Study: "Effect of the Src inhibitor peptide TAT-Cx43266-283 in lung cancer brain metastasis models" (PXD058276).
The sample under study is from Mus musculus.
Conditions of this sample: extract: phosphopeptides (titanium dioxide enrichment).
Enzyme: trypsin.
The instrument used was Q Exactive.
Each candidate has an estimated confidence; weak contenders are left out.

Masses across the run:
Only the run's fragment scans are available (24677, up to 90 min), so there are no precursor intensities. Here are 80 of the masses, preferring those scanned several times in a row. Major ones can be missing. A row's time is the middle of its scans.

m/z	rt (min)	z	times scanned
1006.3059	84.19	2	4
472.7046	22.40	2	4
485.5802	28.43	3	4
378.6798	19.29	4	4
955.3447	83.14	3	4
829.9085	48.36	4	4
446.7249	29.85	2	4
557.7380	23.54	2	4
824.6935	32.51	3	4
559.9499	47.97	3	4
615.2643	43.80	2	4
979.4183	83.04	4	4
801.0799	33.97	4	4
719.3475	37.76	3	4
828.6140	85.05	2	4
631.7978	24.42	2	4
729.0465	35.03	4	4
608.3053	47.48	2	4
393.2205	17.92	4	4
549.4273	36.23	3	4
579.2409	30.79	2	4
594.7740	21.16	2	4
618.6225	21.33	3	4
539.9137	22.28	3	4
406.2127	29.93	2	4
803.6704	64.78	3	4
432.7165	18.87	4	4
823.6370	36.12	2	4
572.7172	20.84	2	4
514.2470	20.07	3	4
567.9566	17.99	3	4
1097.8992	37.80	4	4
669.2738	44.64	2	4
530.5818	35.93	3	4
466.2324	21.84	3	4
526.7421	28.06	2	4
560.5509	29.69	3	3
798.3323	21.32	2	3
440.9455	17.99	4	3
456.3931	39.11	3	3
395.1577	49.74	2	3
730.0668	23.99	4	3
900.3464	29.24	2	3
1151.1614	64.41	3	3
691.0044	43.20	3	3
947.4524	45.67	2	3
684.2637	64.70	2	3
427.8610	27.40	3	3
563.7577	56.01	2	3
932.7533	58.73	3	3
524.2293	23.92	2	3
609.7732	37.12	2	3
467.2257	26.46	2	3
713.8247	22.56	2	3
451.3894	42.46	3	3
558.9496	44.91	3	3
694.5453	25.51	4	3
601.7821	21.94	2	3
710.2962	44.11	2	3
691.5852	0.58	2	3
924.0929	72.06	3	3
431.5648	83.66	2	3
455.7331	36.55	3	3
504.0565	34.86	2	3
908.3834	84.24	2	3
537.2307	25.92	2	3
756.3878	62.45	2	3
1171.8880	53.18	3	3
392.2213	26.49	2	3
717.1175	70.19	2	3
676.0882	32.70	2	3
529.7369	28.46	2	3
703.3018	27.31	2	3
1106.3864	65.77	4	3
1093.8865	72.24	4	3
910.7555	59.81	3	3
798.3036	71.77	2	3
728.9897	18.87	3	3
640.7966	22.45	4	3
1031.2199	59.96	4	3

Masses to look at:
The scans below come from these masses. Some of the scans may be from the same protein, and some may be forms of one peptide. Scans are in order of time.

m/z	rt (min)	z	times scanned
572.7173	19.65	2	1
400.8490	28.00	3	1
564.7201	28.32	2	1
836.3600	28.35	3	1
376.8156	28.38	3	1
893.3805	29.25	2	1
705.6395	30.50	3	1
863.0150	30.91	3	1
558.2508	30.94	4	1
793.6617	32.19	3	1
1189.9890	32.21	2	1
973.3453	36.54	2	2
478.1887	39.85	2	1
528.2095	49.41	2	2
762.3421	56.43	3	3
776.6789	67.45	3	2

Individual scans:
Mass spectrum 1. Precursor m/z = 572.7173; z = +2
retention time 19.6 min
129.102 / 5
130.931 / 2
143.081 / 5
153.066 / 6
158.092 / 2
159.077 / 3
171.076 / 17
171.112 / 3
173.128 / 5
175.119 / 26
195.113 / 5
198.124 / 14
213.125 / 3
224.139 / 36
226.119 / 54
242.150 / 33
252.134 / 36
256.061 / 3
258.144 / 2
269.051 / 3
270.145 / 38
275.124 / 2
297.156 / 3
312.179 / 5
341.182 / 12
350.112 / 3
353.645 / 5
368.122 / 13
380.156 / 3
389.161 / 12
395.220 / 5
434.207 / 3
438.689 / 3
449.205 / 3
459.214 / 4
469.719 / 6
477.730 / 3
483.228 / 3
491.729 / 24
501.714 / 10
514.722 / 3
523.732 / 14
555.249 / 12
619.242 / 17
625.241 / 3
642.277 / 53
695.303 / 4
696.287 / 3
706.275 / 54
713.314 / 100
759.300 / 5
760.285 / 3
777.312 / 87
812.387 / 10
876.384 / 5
Peptide candidates: {"S(ph)TVASC(cam)M(ox)HR": "50%", "ST(ph)VASC(cam)M(ox)HR": "45%"}
Too few site-determining ions to place the modification firmly.
Source protein: Calcium/calmodulin-dependent protein kinase type II subunit alpha (Camk2a, P11798)
What each peak is, taking the likeliest candidate: [(713.314, "y6-64"), (777.312, "y6"), (706.275, "y5"), (642.277, "y5-64"), (270.145, "b3-98"), (175.119, "y1"), (171.076, "b2-98"), (619.242, "y4"), (523.732, "precursor-98^2"), (368.122, "b3"), (341.182, "b4-98"), (555.249, "y4-64"), (389.161, "y6^2"), (812.387, "y7-64"), (876.384, "y7"), (759.300, "y6-18"), (312.179, "y2"), (353.645, "y5^2"), (459.214, "y3"), (171.112, "int(VA)"), (760.285, "y6-17"), (438.689, "y7^2"), (380.156, "y6-18^2"), (159.077, "int(AS)"), (350.112, "b3-18"), (269.051, "b2"), (258.144, "int(VAS)"), (158.092, "y1-17")]

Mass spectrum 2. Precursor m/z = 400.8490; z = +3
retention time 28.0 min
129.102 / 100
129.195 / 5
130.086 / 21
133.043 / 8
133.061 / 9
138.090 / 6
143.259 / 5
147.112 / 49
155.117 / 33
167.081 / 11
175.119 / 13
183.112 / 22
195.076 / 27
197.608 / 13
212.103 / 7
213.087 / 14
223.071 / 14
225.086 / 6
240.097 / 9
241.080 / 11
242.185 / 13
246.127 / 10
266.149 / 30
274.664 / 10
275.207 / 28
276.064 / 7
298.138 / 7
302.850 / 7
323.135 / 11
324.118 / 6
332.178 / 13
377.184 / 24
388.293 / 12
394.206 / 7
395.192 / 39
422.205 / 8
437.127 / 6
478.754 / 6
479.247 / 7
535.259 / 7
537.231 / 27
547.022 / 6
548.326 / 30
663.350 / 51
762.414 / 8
Peptide candidates: {"QET(ph)VDC(cam)LKK": "99%"}
Source protein: Calcium/calmodulin-dependent protein kinase type II subunit alpha (Camk2a, P11798) (or a close relative)
What each peak is: [(129.102, "y1-18"), (663.350, "y5"), (147.112, "y1"), (266.149, "y4-17^2"), (548.326, "y4"), (275.207, "y2"), (130.086, "y1-17"), (332.178, "y5^2"), (388.293, "y3"), (241.080, "b2-17"), (274.664, "y4^2"), (240.097, "b2-18"), (762.414, "y6"), (133.043, "imm(C(cam))")]

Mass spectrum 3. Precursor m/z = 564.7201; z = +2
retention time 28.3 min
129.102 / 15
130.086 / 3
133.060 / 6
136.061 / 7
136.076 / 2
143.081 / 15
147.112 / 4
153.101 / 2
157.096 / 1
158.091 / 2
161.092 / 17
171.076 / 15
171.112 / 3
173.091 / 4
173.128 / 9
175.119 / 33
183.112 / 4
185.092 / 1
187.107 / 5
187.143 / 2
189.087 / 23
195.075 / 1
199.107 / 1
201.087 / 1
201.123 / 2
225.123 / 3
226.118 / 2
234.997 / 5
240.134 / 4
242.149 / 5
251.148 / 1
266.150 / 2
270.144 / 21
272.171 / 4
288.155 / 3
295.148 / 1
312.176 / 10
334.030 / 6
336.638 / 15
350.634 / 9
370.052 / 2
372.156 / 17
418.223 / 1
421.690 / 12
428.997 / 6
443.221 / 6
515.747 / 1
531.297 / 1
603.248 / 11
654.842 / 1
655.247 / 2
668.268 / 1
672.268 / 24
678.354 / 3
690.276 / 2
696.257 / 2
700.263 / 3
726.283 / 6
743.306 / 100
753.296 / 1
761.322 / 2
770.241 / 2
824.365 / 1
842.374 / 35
Peptide candidates: {"STVAS(ph)C(cam)MHR": "99%"}
Source protein: Calcium/calmodulin-dependent protein kinase type II subunit alpha (Camk2a, P11798)
What each peak is: [(743.306, "y6-98"), (842.374, "y7-98"), (175.119, "y1"), (672.268, "y5-98"), (189.087, "b2"), (270.144, "b3-18"), (372.156, "y6-98^2"), (161.092, "a2"), (171.076, "b2-18"), (336.638, "y5-98^2"), (421.690, "y7-98^2"), (603.248, "y4"), (312.176, "y2"), (173.128, "int(TV-28)"), (443.221, "y3"), (183.112, "int(TV-18)"), (171.112, "int(VA)"), (288.155, "b3"), (158.091, "y1-17"), (770.241, "y5"), (201.123, "int(TV)"), (295.148, "y2-17")]

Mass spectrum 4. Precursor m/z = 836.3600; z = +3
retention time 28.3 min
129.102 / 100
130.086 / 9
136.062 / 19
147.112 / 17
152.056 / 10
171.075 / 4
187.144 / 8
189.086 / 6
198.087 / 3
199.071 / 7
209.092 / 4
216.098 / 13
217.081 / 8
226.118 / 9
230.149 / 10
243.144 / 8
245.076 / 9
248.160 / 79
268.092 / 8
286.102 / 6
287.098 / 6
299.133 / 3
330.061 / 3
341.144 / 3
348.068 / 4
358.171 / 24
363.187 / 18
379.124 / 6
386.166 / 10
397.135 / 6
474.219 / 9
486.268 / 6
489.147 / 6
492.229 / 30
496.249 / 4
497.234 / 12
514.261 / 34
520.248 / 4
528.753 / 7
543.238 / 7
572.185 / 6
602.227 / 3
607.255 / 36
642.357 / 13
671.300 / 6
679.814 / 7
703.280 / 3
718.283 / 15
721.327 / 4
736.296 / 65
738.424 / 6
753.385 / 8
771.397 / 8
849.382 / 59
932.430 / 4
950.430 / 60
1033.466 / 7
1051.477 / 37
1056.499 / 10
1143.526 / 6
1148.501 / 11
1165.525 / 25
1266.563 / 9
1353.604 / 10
Peptide candidates: {"KNDGVKES(ph)SESTNTTIEDEDTK": "60%", "KNDGVKESS(ph)ESTNTTIEDEDTK": "40%"}
Too few site-determining ions to place the modification firmly.
Source protein: Calcium/calmodulin-dependent protein kinase type II subunit alpha (Camk2a, P11798)
What each peak is, taking the likeliest candidate: [(129.102, "y1-18"), (248.160, "y2"), (736.296, "y6"), (950.430, "y8"), (849.382, "y7"), (1051.477, "y9"), (607.255, "y5"), (514.261, "b5"), (492.229, "y4"), (1165.525, "y10"), (358.171, "b3"), (363.187, "y3"), (147.112, "y1"), (718.283, "y6-18"), (216.098, "int(TN)"), (642.357, "b6"), (497.234, "b5-17"), (1148.501, "y10-17"), (1353.604, "y12"), (386.166, "int(NDGV)"), (230.149, "y2-18"), (1056.499, "b10-98"), (1266.563, "y11"), (226.118, "b2-17"), (130.086, "y1-17"), (245.076, "int(ED)"), (474.219, "y4-18"), (243.144, "b2"), (753.385, "b7-18"), (217.081, "int(SE)"), (771.397, "b7"), (679.814, "b13-98^2"), (199.071, "int(SE-18)"), (1033.466, "y9-18"), (528.753, "b10-98^2"), (486.268, "a5"), (287.098, "int(NDG)"), (189.086, "int(ST)"), (1143.526, "b11-98"), (489.147, "int(EDED)"), (496.249, "b5-18"), (171.075, "b3-17^2"), (198.087, "int(TN-18)"), (341.144, "b3-17")]

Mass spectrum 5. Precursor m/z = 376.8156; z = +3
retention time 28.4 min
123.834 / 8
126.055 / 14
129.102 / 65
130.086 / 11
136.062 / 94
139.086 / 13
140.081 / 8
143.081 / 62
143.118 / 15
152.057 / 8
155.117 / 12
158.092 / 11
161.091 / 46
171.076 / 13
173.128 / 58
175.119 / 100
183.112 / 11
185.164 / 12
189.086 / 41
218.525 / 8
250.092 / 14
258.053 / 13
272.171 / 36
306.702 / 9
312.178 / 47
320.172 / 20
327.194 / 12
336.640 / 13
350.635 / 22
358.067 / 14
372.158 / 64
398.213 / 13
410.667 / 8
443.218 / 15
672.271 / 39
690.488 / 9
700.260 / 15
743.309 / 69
The same neutral mass as scan 3, in a different charge state and at about the same time. Shared peaks include scan 3's b2, y1, y2 and y3.
Peptide candidates: {"STVAS(ph)C(cam)MHR": "99%"}
Source protein: Calcium/calmodulin-dependent protein kinase type II subunit alpha (Camk2a, P11798)
What each peak is: [(175.119, "y1"), (743.309, "y6-98"), (372.158, "y6-98^2"), (312.178, "y2"), (161.091, "a2"), (189.086, "b2"), (672.271, "y5-98"), (443.218, "y3"), (336.640, "y5-98^2"), (171.076, "b2-18"), (158.092, "y1-17")]

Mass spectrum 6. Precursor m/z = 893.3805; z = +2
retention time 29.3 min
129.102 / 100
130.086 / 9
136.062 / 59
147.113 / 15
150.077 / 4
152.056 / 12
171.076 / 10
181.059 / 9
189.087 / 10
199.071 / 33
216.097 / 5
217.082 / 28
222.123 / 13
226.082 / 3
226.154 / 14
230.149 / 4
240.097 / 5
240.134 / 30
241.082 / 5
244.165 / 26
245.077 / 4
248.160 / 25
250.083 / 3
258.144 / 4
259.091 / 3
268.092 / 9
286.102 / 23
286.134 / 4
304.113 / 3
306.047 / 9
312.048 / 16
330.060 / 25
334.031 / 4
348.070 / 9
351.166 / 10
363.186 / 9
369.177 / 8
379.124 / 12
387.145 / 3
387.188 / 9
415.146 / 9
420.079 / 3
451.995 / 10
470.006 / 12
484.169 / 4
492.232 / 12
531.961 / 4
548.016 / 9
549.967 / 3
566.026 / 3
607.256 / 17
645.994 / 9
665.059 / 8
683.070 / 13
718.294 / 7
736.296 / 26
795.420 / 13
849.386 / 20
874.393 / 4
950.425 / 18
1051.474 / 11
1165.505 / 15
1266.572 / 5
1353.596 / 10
Peptide candidates: {"ESSESTNTTIEDEDTK": "99%"}
Source protein: Calcium/calmodulin-dependent protein kinase type II subunit alpha (Camk2a, P11798)
What each peak is: [(129.102, "y1-18"), (199.071, "b2-18"), (217.082, "b2"), (736.296, "y6"), (248.160, "y2"), (286.102, "b3-18"), (849.386, "y7"), (950.425, "y8"), (607.256, "y5"), (147.113, "y1"), (1165.505, "y10"), (492.232, "y4"), (1051.474, "y9"), (1353.596, "y12"), (189.087, "a2"), (415.146, "b4-18"), (363.186, "y3"), (130.086, "y1-17"), (718.294, "y6-18"), (1266.572, "y11"), (230.149, "y2-18"), (304.113, "b3")]

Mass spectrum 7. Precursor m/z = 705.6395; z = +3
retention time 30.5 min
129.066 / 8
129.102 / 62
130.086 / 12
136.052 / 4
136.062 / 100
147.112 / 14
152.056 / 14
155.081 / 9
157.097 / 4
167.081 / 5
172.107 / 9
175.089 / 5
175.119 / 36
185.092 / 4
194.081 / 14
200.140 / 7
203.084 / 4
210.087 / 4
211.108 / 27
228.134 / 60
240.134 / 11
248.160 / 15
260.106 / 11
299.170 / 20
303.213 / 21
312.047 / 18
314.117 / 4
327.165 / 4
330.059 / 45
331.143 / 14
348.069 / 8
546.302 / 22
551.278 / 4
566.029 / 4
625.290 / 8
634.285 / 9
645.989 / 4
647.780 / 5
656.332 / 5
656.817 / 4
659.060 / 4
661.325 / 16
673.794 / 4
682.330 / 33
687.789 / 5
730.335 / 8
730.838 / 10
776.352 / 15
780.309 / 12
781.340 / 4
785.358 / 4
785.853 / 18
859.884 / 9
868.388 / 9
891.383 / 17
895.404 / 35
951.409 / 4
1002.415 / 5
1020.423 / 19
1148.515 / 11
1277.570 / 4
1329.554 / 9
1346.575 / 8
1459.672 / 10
Peptide candidates: {"VQAMQIS(ph)EKEDDDNEKR": "99%"}
Source protein: Protein CDV3 (Cdv3, Q4VAA2)
What each peak is: [(228.134, "b2"), (175.119, "y1"), (895.404, "y15-98^2"), (211.108, "b2-17"), (546.302, "y4"), (303.213, "y2"), (299.170, "b3"), (1020.423, "y8"), (891.383, "y7"), (661.325, "y5"), (776.352, "y6"), (331.143, "int(QAM)"), (1148.515, "y9"), (1459.672, "y12-98"), (730.838, "y12-98^2+i"), (859.884, "y14-98^2"), (1346.575, "y11-98"), (730.335, "y12-98^2"), (200.140, "a2"), (1002.415, "y8-18"), (673.794, "y11-98^2"), (1277.570, "y10")]

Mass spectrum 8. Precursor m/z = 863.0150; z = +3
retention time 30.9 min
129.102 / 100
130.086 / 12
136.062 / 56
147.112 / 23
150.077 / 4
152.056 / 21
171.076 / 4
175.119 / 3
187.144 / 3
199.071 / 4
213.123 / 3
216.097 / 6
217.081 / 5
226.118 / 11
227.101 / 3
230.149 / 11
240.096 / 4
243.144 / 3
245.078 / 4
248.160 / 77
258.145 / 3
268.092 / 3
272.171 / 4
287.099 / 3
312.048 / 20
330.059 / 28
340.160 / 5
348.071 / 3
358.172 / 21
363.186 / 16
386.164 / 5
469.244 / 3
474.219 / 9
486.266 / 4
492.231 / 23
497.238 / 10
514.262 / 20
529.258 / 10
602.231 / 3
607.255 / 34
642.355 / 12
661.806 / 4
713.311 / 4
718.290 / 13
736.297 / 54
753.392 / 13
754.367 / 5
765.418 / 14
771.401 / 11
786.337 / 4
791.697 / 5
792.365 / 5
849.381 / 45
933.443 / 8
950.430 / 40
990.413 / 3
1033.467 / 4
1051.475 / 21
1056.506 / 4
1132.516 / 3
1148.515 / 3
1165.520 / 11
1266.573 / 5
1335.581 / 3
Peptide candidates: {"KNDGVKES(ph)SES(ph)TNTTIEDEDTK": "45%", "KNDGVKESS(ph)ES(ph)TNTTIEDEDTK": "35%", "KNDGVKES(ph)S(ph)ESTNTTIEDEDTK": "15%"}
Too few site-determining ions to place the modification firmly.
Source protein: Calcium/calmodulin-dependent protein kinase type II subunit alpha (Camk2a, P11798)
What each peak is, taking the likeliest candidate: [(129.102, "y1-18"), (248.160, "y2"), (736.297, "y6"), (849.381, "y7"), (950.430, "y8"), (607.255, "y5"), (492.231, "y4"), (147.112, "y1"), (358.172, "b3"), (1051.475, "y9"), (514.262, "b5"), (363.186, "y3"), (753.392, "b7-18"), (718.290, "y6-18"), (130.086, "y1-17"), (642.355, "b6"), (230.149, "y2-18"), (771.401, "b7"), (226.118, "b2-17"), (1165.520, "y10"), (497.238, "b5-17"), (474.219, "y4-18"), (216.097, "int(TN)"), (386.164, "int(NDGV)"), (754.367, "b7-17"), (217.081, "int(SE)"), (1266.573, "y11"), (340.160, "b3-18"), (199.071, "int(SE-18)"), (1033.467, "y9-18"), (245.078, "int(ED)"), (486.266, "a5"), (171.076, "b3-17^2"), (1335.581, "y12-98"), (287.099, "int(NDG)"), (243.144, "b2"), (258.145, "int(KE)")]

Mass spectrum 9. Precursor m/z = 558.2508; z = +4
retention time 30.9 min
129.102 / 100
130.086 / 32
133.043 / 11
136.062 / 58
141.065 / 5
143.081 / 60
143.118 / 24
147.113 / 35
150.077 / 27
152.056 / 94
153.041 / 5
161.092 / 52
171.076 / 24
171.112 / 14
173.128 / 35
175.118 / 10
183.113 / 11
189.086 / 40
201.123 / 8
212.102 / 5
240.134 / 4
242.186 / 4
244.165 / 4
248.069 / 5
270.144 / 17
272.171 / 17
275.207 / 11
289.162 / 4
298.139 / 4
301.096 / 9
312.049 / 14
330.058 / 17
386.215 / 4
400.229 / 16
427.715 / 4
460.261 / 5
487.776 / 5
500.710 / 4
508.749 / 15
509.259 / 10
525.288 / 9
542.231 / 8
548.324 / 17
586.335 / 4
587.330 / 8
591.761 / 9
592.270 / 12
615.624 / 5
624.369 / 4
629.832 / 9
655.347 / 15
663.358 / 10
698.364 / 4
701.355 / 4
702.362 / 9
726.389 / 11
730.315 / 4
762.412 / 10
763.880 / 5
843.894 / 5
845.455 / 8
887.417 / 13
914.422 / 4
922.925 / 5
Against scan 2, the neutral mass is about 1029.45 Da heavier. The peaks in common include that scan's y1, y2, y4, y5 and y6.
Peptide candidates: {"STVASC(cam)MHRQET(ph)VDC(cam)LKK": "99%"}
Source protein: Calcium/calmodulin-dependent protein kinase type II subunit alpha (Camk2a, P11798)
What each peak is: [(129.102, "y1-18"), (161.092, "a2"), (189.086, "b2"), (147.113, "y1"), (130.086, "y1-17"), (171.076, "b2-18"), (270.144, "b3-18"), (548.324, "y4"), (887.417, "y14-98^2"), (275.207, "y2"), (133.043, "imm(C(cam))"), (762.412, "y6"), (663.358, "y5"), (591.761, "y9-18^2"), (629.832, "y10-98^2"), (845.455, "y7-98"), (922.925, "y15-98^2"), (843.894, "y13-98^2"), (763.880, "y12-98^2"), (698.364, "y11-98^2")]

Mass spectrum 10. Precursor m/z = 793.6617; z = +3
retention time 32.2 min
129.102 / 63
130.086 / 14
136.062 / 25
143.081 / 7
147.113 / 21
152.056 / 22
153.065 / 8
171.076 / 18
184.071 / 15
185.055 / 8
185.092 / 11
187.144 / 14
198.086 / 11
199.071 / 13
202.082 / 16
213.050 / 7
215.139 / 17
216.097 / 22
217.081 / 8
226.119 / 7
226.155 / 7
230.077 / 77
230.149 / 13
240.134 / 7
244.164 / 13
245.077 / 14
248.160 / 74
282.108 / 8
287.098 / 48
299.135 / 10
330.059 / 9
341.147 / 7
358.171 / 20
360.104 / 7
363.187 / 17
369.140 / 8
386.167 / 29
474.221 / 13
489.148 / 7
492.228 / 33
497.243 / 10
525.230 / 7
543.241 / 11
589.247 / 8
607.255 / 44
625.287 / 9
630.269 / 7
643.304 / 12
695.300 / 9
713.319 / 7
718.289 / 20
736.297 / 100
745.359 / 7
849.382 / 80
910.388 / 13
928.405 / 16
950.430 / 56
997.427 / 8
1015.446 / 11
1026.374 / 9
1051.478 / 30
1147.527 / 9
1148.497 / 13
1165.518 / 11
Against scan 6, this peptide measures about 593.22 Da heavier. The peaks in common include that scan's y3, y4, y5, y6, y7, y8, y9 and y10.
Peptide candidates: {"NDGVKES(ph)SESTNTTIEDEDTK": "55%", "NDGVKESS(ph)ESTNTTIEDEDTK": "40%"}
Too few site-determining ions to place the modification firmly.
Source protein: Calcium/calmodulin-dependent protein kinase type II subunit alpha (Camk2a, P11798)
What each peak is, taking the likeliest candidate: [(736.297, "y6"), (849.382, "y7"), (230.077, "b2"), (248.160, "y2"), (129.102, "y1-18"), (950.430, "y8"), (287.098, "b3"), (607.255, "y5"), (492.228, "y4"), (1051.478, "y9"), (386.167, "b4"), (216.097, "int(TN)"), (147.113, "y1"), (718.289, "y6-18"), (358.171, "a4"), (363.187, "y3"), (215.139, "int(TI)"), (928.405, "b9-98"), (202.082, "a2"), (187.144, "int(TI-28)"), (245.077, "int(ED)"), (130.086, "y1-17"), (1148.497, "y10-17"), (230.149, "y2-18"), (474.221, "y4-18"), (199.071, "int(SE-18)"), (643.304, "b6"), (1165.518, "y10"), (198.086, "int(TN-18)"), (625.287, "b6-18"), (1026.374, "b9"), (369.140, "b4-17"), (589.247, "y5-18"), (217.081, "int(SE)"), (360.104, "int(DED)"), (489.148, "int(EDED)"), (213.050, "b2-17")]

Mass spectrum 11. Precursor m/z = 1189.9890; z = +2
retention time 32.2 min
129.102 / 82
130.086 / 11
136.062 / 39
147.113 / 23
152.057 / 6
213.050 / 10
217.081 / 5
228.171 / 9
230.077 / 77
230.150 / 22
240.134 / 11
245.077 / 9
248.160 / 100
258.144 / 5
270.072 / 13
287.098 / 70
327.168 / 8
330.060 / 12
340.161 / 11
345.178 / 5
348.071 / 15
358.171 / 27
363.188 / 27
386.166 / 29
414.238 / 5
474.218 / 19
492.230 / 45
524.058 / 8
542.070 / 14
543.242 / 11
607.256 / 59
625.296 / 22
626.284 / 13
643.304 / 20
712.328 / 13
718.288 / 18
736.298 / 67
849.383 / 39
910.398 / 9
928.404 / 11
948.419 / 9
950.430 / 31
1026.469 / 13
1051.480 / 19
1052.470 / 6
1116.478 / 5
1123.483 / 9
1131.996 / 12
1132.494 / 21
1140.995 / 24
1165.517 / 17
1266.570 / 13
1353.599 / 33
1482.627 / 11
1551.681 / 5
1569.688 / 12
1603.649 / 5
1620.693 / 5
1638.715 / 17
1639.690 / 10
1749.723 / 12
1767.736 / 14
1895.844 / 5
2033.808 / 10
Relative to scan 6, the neutral mass is about 593.22 Da heavier. The peaks in common include scan 6's y5, y6, y7, y8, y9, y10, y11 and y12.
Peptide candidates: {"NDGVKES(ph)SESTNTTIEDEDTK": "90%", "NDGVKESS(ph)ESTNTTIEDEDTK": "10%"}
Too few site-determining ions to place the modification firmly.
Source protein: Calcium/calmodulin-dependent protein kinase type II subunit alpha (Camk2a, P11798)
What each peak is, taking the likeliest candidate: [(248.160, "y2"), (129.102, "y1-18"), (230.077, "b2"), (287.098, "b3"), (736.298, "y6"), (607.256, "y5"), (492.230, "y4"), (849.383, "y7"), (1353.599, "y12"), (950.430, "y8"), (386.166, "b4"), (363.188, "y3"), (358.171, "a4"), (1140.995, "precursor-98^2"), (147.113, "y1"), (230.150, "y2-18"), (625.296, "b6-18"), (643.304, "b6"), (1051.480, "y9"), (474.218, "y4-18"), (718.288, "y6-18"), (1165.517, "y10"), (1767.736, "y16-98"), (270.072, "b3-17"), (626.284, "b6-17"), (1266.570, "y11"), (1026.469, "y19-98^2"), (712.328, "b7-98"), (1569.688, "y14"), (928.404, "b9-98"), (240.134, "int(KE-18)"), (130.086, "y1-17"), (213.050, "b2-17"), (245.077, "int(ED)"), (948.419, "y17-98^2"), (228.171, "int(VK)"), (258.144, "int(KE)"), (1895.844, "y17-98"), (345.178, "y3-18"), (1116.478, "b11-98"), (217.081, "int(SE)")]

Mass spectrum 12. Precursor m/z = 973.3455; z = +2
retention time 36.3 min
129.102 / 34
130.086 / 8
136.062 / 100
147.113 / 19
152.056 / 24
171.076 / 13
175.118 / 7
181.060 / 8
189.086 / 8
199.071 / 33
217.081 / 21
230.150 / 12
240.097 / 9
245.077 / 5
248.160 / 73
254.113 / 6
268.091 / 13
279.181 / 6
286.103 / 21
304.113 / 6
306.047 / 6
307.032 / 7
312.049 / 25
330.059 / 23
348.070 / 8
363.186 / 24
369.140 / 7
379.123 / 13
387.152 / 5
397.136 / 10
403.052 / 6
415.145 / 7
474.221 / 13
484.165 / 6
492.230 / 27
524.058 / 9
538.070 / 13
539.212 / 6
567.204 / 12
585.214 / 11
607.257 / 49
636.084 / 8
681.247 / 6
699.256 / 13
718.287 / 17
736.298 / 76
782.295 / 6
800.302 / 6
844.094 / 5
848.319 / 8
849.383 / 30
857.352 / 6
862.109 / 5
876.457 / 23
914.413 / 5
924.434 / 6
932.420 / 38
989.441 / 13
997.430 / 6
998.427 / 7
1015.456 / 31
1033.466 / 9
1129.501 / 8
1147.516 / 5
Peptide candidates: {"ESSES(ph)TNTT(ph)IEDEDTK": "45%", "ESSES(ph)TNT(ph)TIEDEDTK": "20%", "ESSEST(ph)NTT(ph)IEDEDTK": "15%", "ESSEST(ph)NT(ph)TIEDEDTK": "5%"}
Too few site-determining ions to place the modification firmly.
Source protein: Calcium/calmodulin-dependent protein kinase type II subunit alpha (Camk2a, P11798)
What each peak is, taking the likeliest candidate: [(736.298, "y6"), (248.160, "y2"), (607.257, "y5"), (932.420, "y8-98"), (129.102, "y1-18"), (199.071, "b2-18"), (849.383, "y7"), (492.230, "y4"), (363.186, "y3"), (217.081, "b2"), (286.103, "b3-18"), (147.113, "y1"), (718.287, "y6-18"), (474.221, "y4-18"), (230.150, "y2-18"), (1033.466, "y9-98"), (189.086, "a2"), (130.086, "y1-17"), (415.145, "b4-18"), (304.113, "b3"), (245.077, "int(ED)"), (1147.516, "y10-98")]

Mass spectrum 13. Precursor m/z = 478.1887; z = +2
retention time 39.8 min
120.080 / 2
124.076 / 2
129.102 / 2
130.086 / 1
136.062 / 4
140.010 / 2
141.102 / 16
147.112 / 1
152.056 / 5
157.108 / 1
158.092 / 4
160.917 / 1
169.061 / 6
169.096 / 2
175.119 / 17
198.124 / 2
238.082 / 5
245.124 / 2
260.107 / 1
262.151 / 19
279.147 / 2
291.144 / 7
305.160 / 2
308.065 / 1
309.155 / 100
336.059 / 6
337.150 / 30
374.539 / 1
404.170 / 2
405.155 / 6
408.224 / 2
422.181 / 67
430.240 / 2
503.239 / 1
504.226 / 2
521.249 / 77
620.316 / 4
Peptide candidates: {"(pyro)-QGS(ph)VVC(cam)SR": "99%"}
Source protein: FERM domain-containing protein 8 (Frmd8, Q3UFK8)
What each peak is: [(521.249, "y4"), (422.181, "y3"), (337.150, "b4-98"), (262.151, "y2"), (175.119, "y1"), (169.061, "b2"), (336.059, "b3"), (405.155, "y3-17"), (238.082, "b3-98"), (620.316, "y5"), (158.092, "y1-17"), (245.124, "y2-17"), (404.170, "y3-18"), (504.226, "y4-17"), (157.108, "y1-18"), (503.239, "y4-18"), (260.107, "int(VC(cam))"), (308.065, "a3")]

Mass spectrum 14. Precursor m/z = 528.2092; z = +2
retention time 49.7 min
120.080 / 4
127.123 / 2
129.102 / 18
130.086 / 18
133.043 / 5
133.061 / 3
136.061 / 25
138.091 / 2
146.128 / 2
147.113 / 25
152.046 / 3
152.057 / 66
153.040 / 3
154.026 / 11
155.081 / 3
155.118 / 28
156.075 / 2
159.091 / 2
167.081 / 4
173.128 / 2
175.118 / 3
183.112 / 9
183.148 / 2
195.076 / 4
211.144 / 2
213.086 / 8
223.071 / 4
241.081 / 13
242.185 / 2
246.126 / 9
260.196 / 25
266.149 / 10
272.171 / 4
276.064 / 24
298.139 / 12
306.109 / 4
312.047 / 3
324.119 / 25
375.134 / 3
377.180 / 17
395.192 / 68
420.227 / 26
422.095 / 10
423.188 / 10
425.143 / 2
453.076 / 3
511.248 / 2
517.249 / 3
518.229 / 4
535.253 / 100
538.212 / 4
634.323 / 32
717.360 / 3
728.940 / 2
Peptide candidates: {"(pyro)-QET(ph)VDC(cam)LK": "99%"}
Source protein: Calcium/calmodulin-dependent protein kinase type II subunit alpha (Camk2a, P11798) (or a close relative)
What each peak is: [(535.253, "y4"), (634.323, "y5"), (420.227, "y3"), (147.113, "y1"), (324.119, "b3-98"), (260.196, "y2"), (276.064, "int(DC(cam))"), (129.102, "y1-18"), (130.086, "y1-17"), (241.081, "b2"), (423.188, "b4-98"), (422.095, "b3"), (213.086, "a2"), (133.043, "imm(C(cam))"), (223.071, "b2-18"), (538.212, "b5-98"), (518.229, "y4-17"), (375.134, "int(VDC(cam))"), (717.360, "y6-98"), (242.185, "y2-18")]

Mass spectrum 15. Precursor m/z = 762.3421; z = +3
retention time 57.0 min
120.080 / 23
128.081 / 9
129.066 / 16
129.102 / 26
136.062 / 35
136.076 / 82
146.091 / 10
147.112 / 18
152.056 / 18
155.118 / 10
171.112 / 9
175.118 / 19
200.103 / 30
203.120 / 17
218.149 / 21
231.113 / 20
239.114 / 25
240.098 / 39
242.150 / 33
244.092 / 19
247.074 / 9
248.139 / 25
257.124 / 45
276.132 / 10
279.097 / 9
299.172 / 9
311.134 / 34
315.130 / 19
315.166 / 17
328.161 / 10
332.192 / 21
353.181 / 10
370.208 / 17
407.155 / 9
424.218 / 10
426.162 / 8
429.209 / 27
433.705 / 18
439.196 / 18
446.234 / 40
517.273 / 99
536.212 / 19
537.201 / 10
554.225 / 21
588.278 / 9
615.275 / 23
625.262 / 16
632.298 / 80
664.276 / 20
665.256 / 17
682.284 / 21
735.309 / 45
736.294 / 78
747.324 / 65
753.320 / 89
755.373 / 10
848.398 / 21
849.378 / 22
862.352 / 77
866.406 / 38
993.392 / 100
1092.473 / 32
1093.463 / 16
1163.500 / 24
Peptide candidates: {"QFYDQALQQAVMDDDANNAK": "99%"}
Source protein: CD81 antigen (Cd81, P35762)
What each peak is: [(993.392, "y9"), (517.273, "y5"), (753.320, "b6"), (136.076, "imm(Y)"), (632.298, "y6"), (736.294, "b6-17"), (862.352, "y8"), (747.324, "y7"), (257.124, "int(QQ)"), (735.309, "b6-18"), (446.234, "y4"), (866.406, "b7"), (242.150, "int(LQ)"), (1092.473, "y10"), (200.103, "int(QA)"), (429.209, "y4-17"), (129.102, "y1-18"), (248.139, "a2"), (1163.500, "y11"), (615.275, "y6-17"), (120.080, "imm(F)"), (849.378, "b7-17"), (332.192, "y3"), (218.149, "y2"), (848.398, "b7-18"), (682.284, "b5"), (554.225, "b4"), (664.276, "b5-18"), (536.212, "b4-18"), (244.092, "int(DQ)"), (315.130, "int(DQA)"), (439.196, "b3"), (147.112, "y1"), (315.166, "y3-17"), (370.208, "int(LQQ)"), (665.256, "b5-17"), (537.201, "b4-17"), (276.132, "b2"), (328.161, "int(QQA)"), (171.112, "int(AV)"), (299.172, "int(QAV)"), (407.155, "int(YDQ)"), (247.074, "int(MD)"), (279.097, "int(YD)"), (426.162, "int(FYD)")]

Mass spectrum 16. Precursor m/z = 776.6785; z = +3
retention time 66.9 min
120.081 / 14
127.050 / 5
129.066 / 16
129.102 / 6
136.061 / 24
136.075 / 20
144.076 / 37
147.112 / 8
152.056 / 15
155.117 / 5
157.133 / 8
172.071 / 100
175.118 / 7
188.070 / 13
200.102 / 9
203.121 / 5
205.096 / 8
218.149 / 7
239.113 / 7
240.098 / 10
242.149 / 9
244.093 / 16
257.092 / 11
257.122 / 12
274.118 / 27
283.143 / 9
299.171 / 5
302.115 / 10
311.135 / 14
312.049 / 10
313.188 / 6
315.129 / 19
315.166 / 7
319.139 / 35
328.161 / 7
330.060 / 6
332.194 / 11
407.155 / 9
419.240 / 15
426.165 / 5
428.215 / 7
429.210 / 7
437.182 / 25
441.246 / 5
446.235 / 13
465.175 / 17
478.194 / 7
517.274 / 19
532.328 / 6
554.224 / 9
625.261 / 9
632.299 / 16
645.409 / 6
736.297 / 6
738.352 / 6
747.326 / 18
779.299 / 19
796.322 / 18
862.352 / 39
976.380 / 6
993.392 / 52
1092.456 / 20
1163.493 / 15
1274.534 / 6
Relative to scan 15, this peptide measures about 43.01 Da heavier. Shared peaks include that scan's y4, y5, y6, y7, y8, y9, y10 and y11. Moved by the same mass: that scan's b2 to 319.139, b6 to 796.322.
Peptide candidates: {"(carb)-QFYDQALQQAVMDDDANNAK": "90%"}
Source protein: CD81 antigen (Cd81, P35762)
What each peak is: [(172.071, "b1"), (993.392, "y9"), (862.352, "y8"), (144.076, "a1"), (319.139, "b2"), (1092.456, "y10"), (136.075, "imm(Y)"), (779.299, "b6-17"), (517.274, "y5"), (315.129, "int(DQA)"), (796.322, "b6"), (747.326, "y7"), (465.175, "b3-17"), (244.093, "int(DQ)"), (632.299, "y6"), (1163.493, "y11"), (120.081, "imm(F)"), (446.235, "y4"), (257.122, "int(QQ)"), (332.194, "y3"), (302.115, "b2-17"), (407.155, "int(YDQ)"), (242.149, "int(LQ)"), (554.224, "int(FYDQ)"), (200.102, "int(QA)"), (147.112, "y1"), (429.210, "y4-17"), (315.166, "y3-17"), (478.194, "int(YDQA)"), (428.215, "int(DQAL)"), (328.161, "int(QQA)"), (218.149, "y2"), (1274.534, "y12-17"), (129.102, "y1-18"), (313.188, "int(QAL)"), (426.165, "int(FYD)"), (299.171, "int(QAV)"), (441.246, "int(QALQ)")]

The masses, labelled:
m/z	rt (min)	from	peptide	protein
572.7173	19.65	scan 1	S(ph)TVASC(cam)M(ox)HR (site uncertain)	Camk2a
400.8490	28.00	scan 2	QET(ph)VDC(cam)LKK	Camk2a (or a close relative)
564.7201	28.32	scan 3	STVAS(ph)C(cam)MHR	Camk2a
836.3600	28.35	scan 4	KNDGVKES(ph)SESTNTTIEDEDTK (site uncertain)	Camk2a
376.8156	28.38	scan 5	STVAS(ph)C(cam)MHR	Camk2a
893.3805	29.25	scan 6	ESSESTNTTIEDEDTK	Camk2a
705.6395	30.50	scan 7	VQAMQIS(ph)EKEDDDNEKR	Cdv3
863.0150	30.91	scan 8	KNDGVKES(ph)SES(ph)TNTTIEDEDTK (site uncertain)	Camk2a
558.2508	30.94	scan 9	STVASC(cam)MHRQET(ph)VDC(cam)LKK	Camk2a
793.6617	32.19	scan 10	NDGVKES(ph)SESTNTTIEDEDTK (site uncertain)	Camk2a
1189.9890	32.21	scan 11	NDGVKES(ph)SESTNTTIEDEDTK (site uncertain)	Camk2a
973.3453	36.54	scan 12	ESSES(ph)TNTT(ph)IEDEDTK (site uncertain)	Camk2a
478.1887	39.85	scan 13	(pyro)-QGS(ph)VVC(cam)SR	Frmd8
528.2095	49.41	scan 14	(pyro)-QET(ph)VDC(cam)LK	Camk2a (or a close relative)
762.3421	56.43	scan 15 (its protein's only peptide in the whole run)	QFYDQALQQAVMDDDANNAK	Cd81 (rests on one peptide)
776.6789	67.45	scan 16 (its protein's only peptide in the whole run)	(carb)-QFYDQALQQAVMDDDANNAK	Cd81 (rests on one peptide)

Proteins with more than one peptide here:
- Scans 1, 2, 3, 4, 5, 6, 8, 9, 10, 11, 12 and 14: 7 peptides of Calcium/calmodulin-dependent protein kinase type II subunit alpha (Camk2a, P11798). These scans cover residues 275-292 and 323-344 of its 478 residues. 2 of the peptides could also come from a close relative.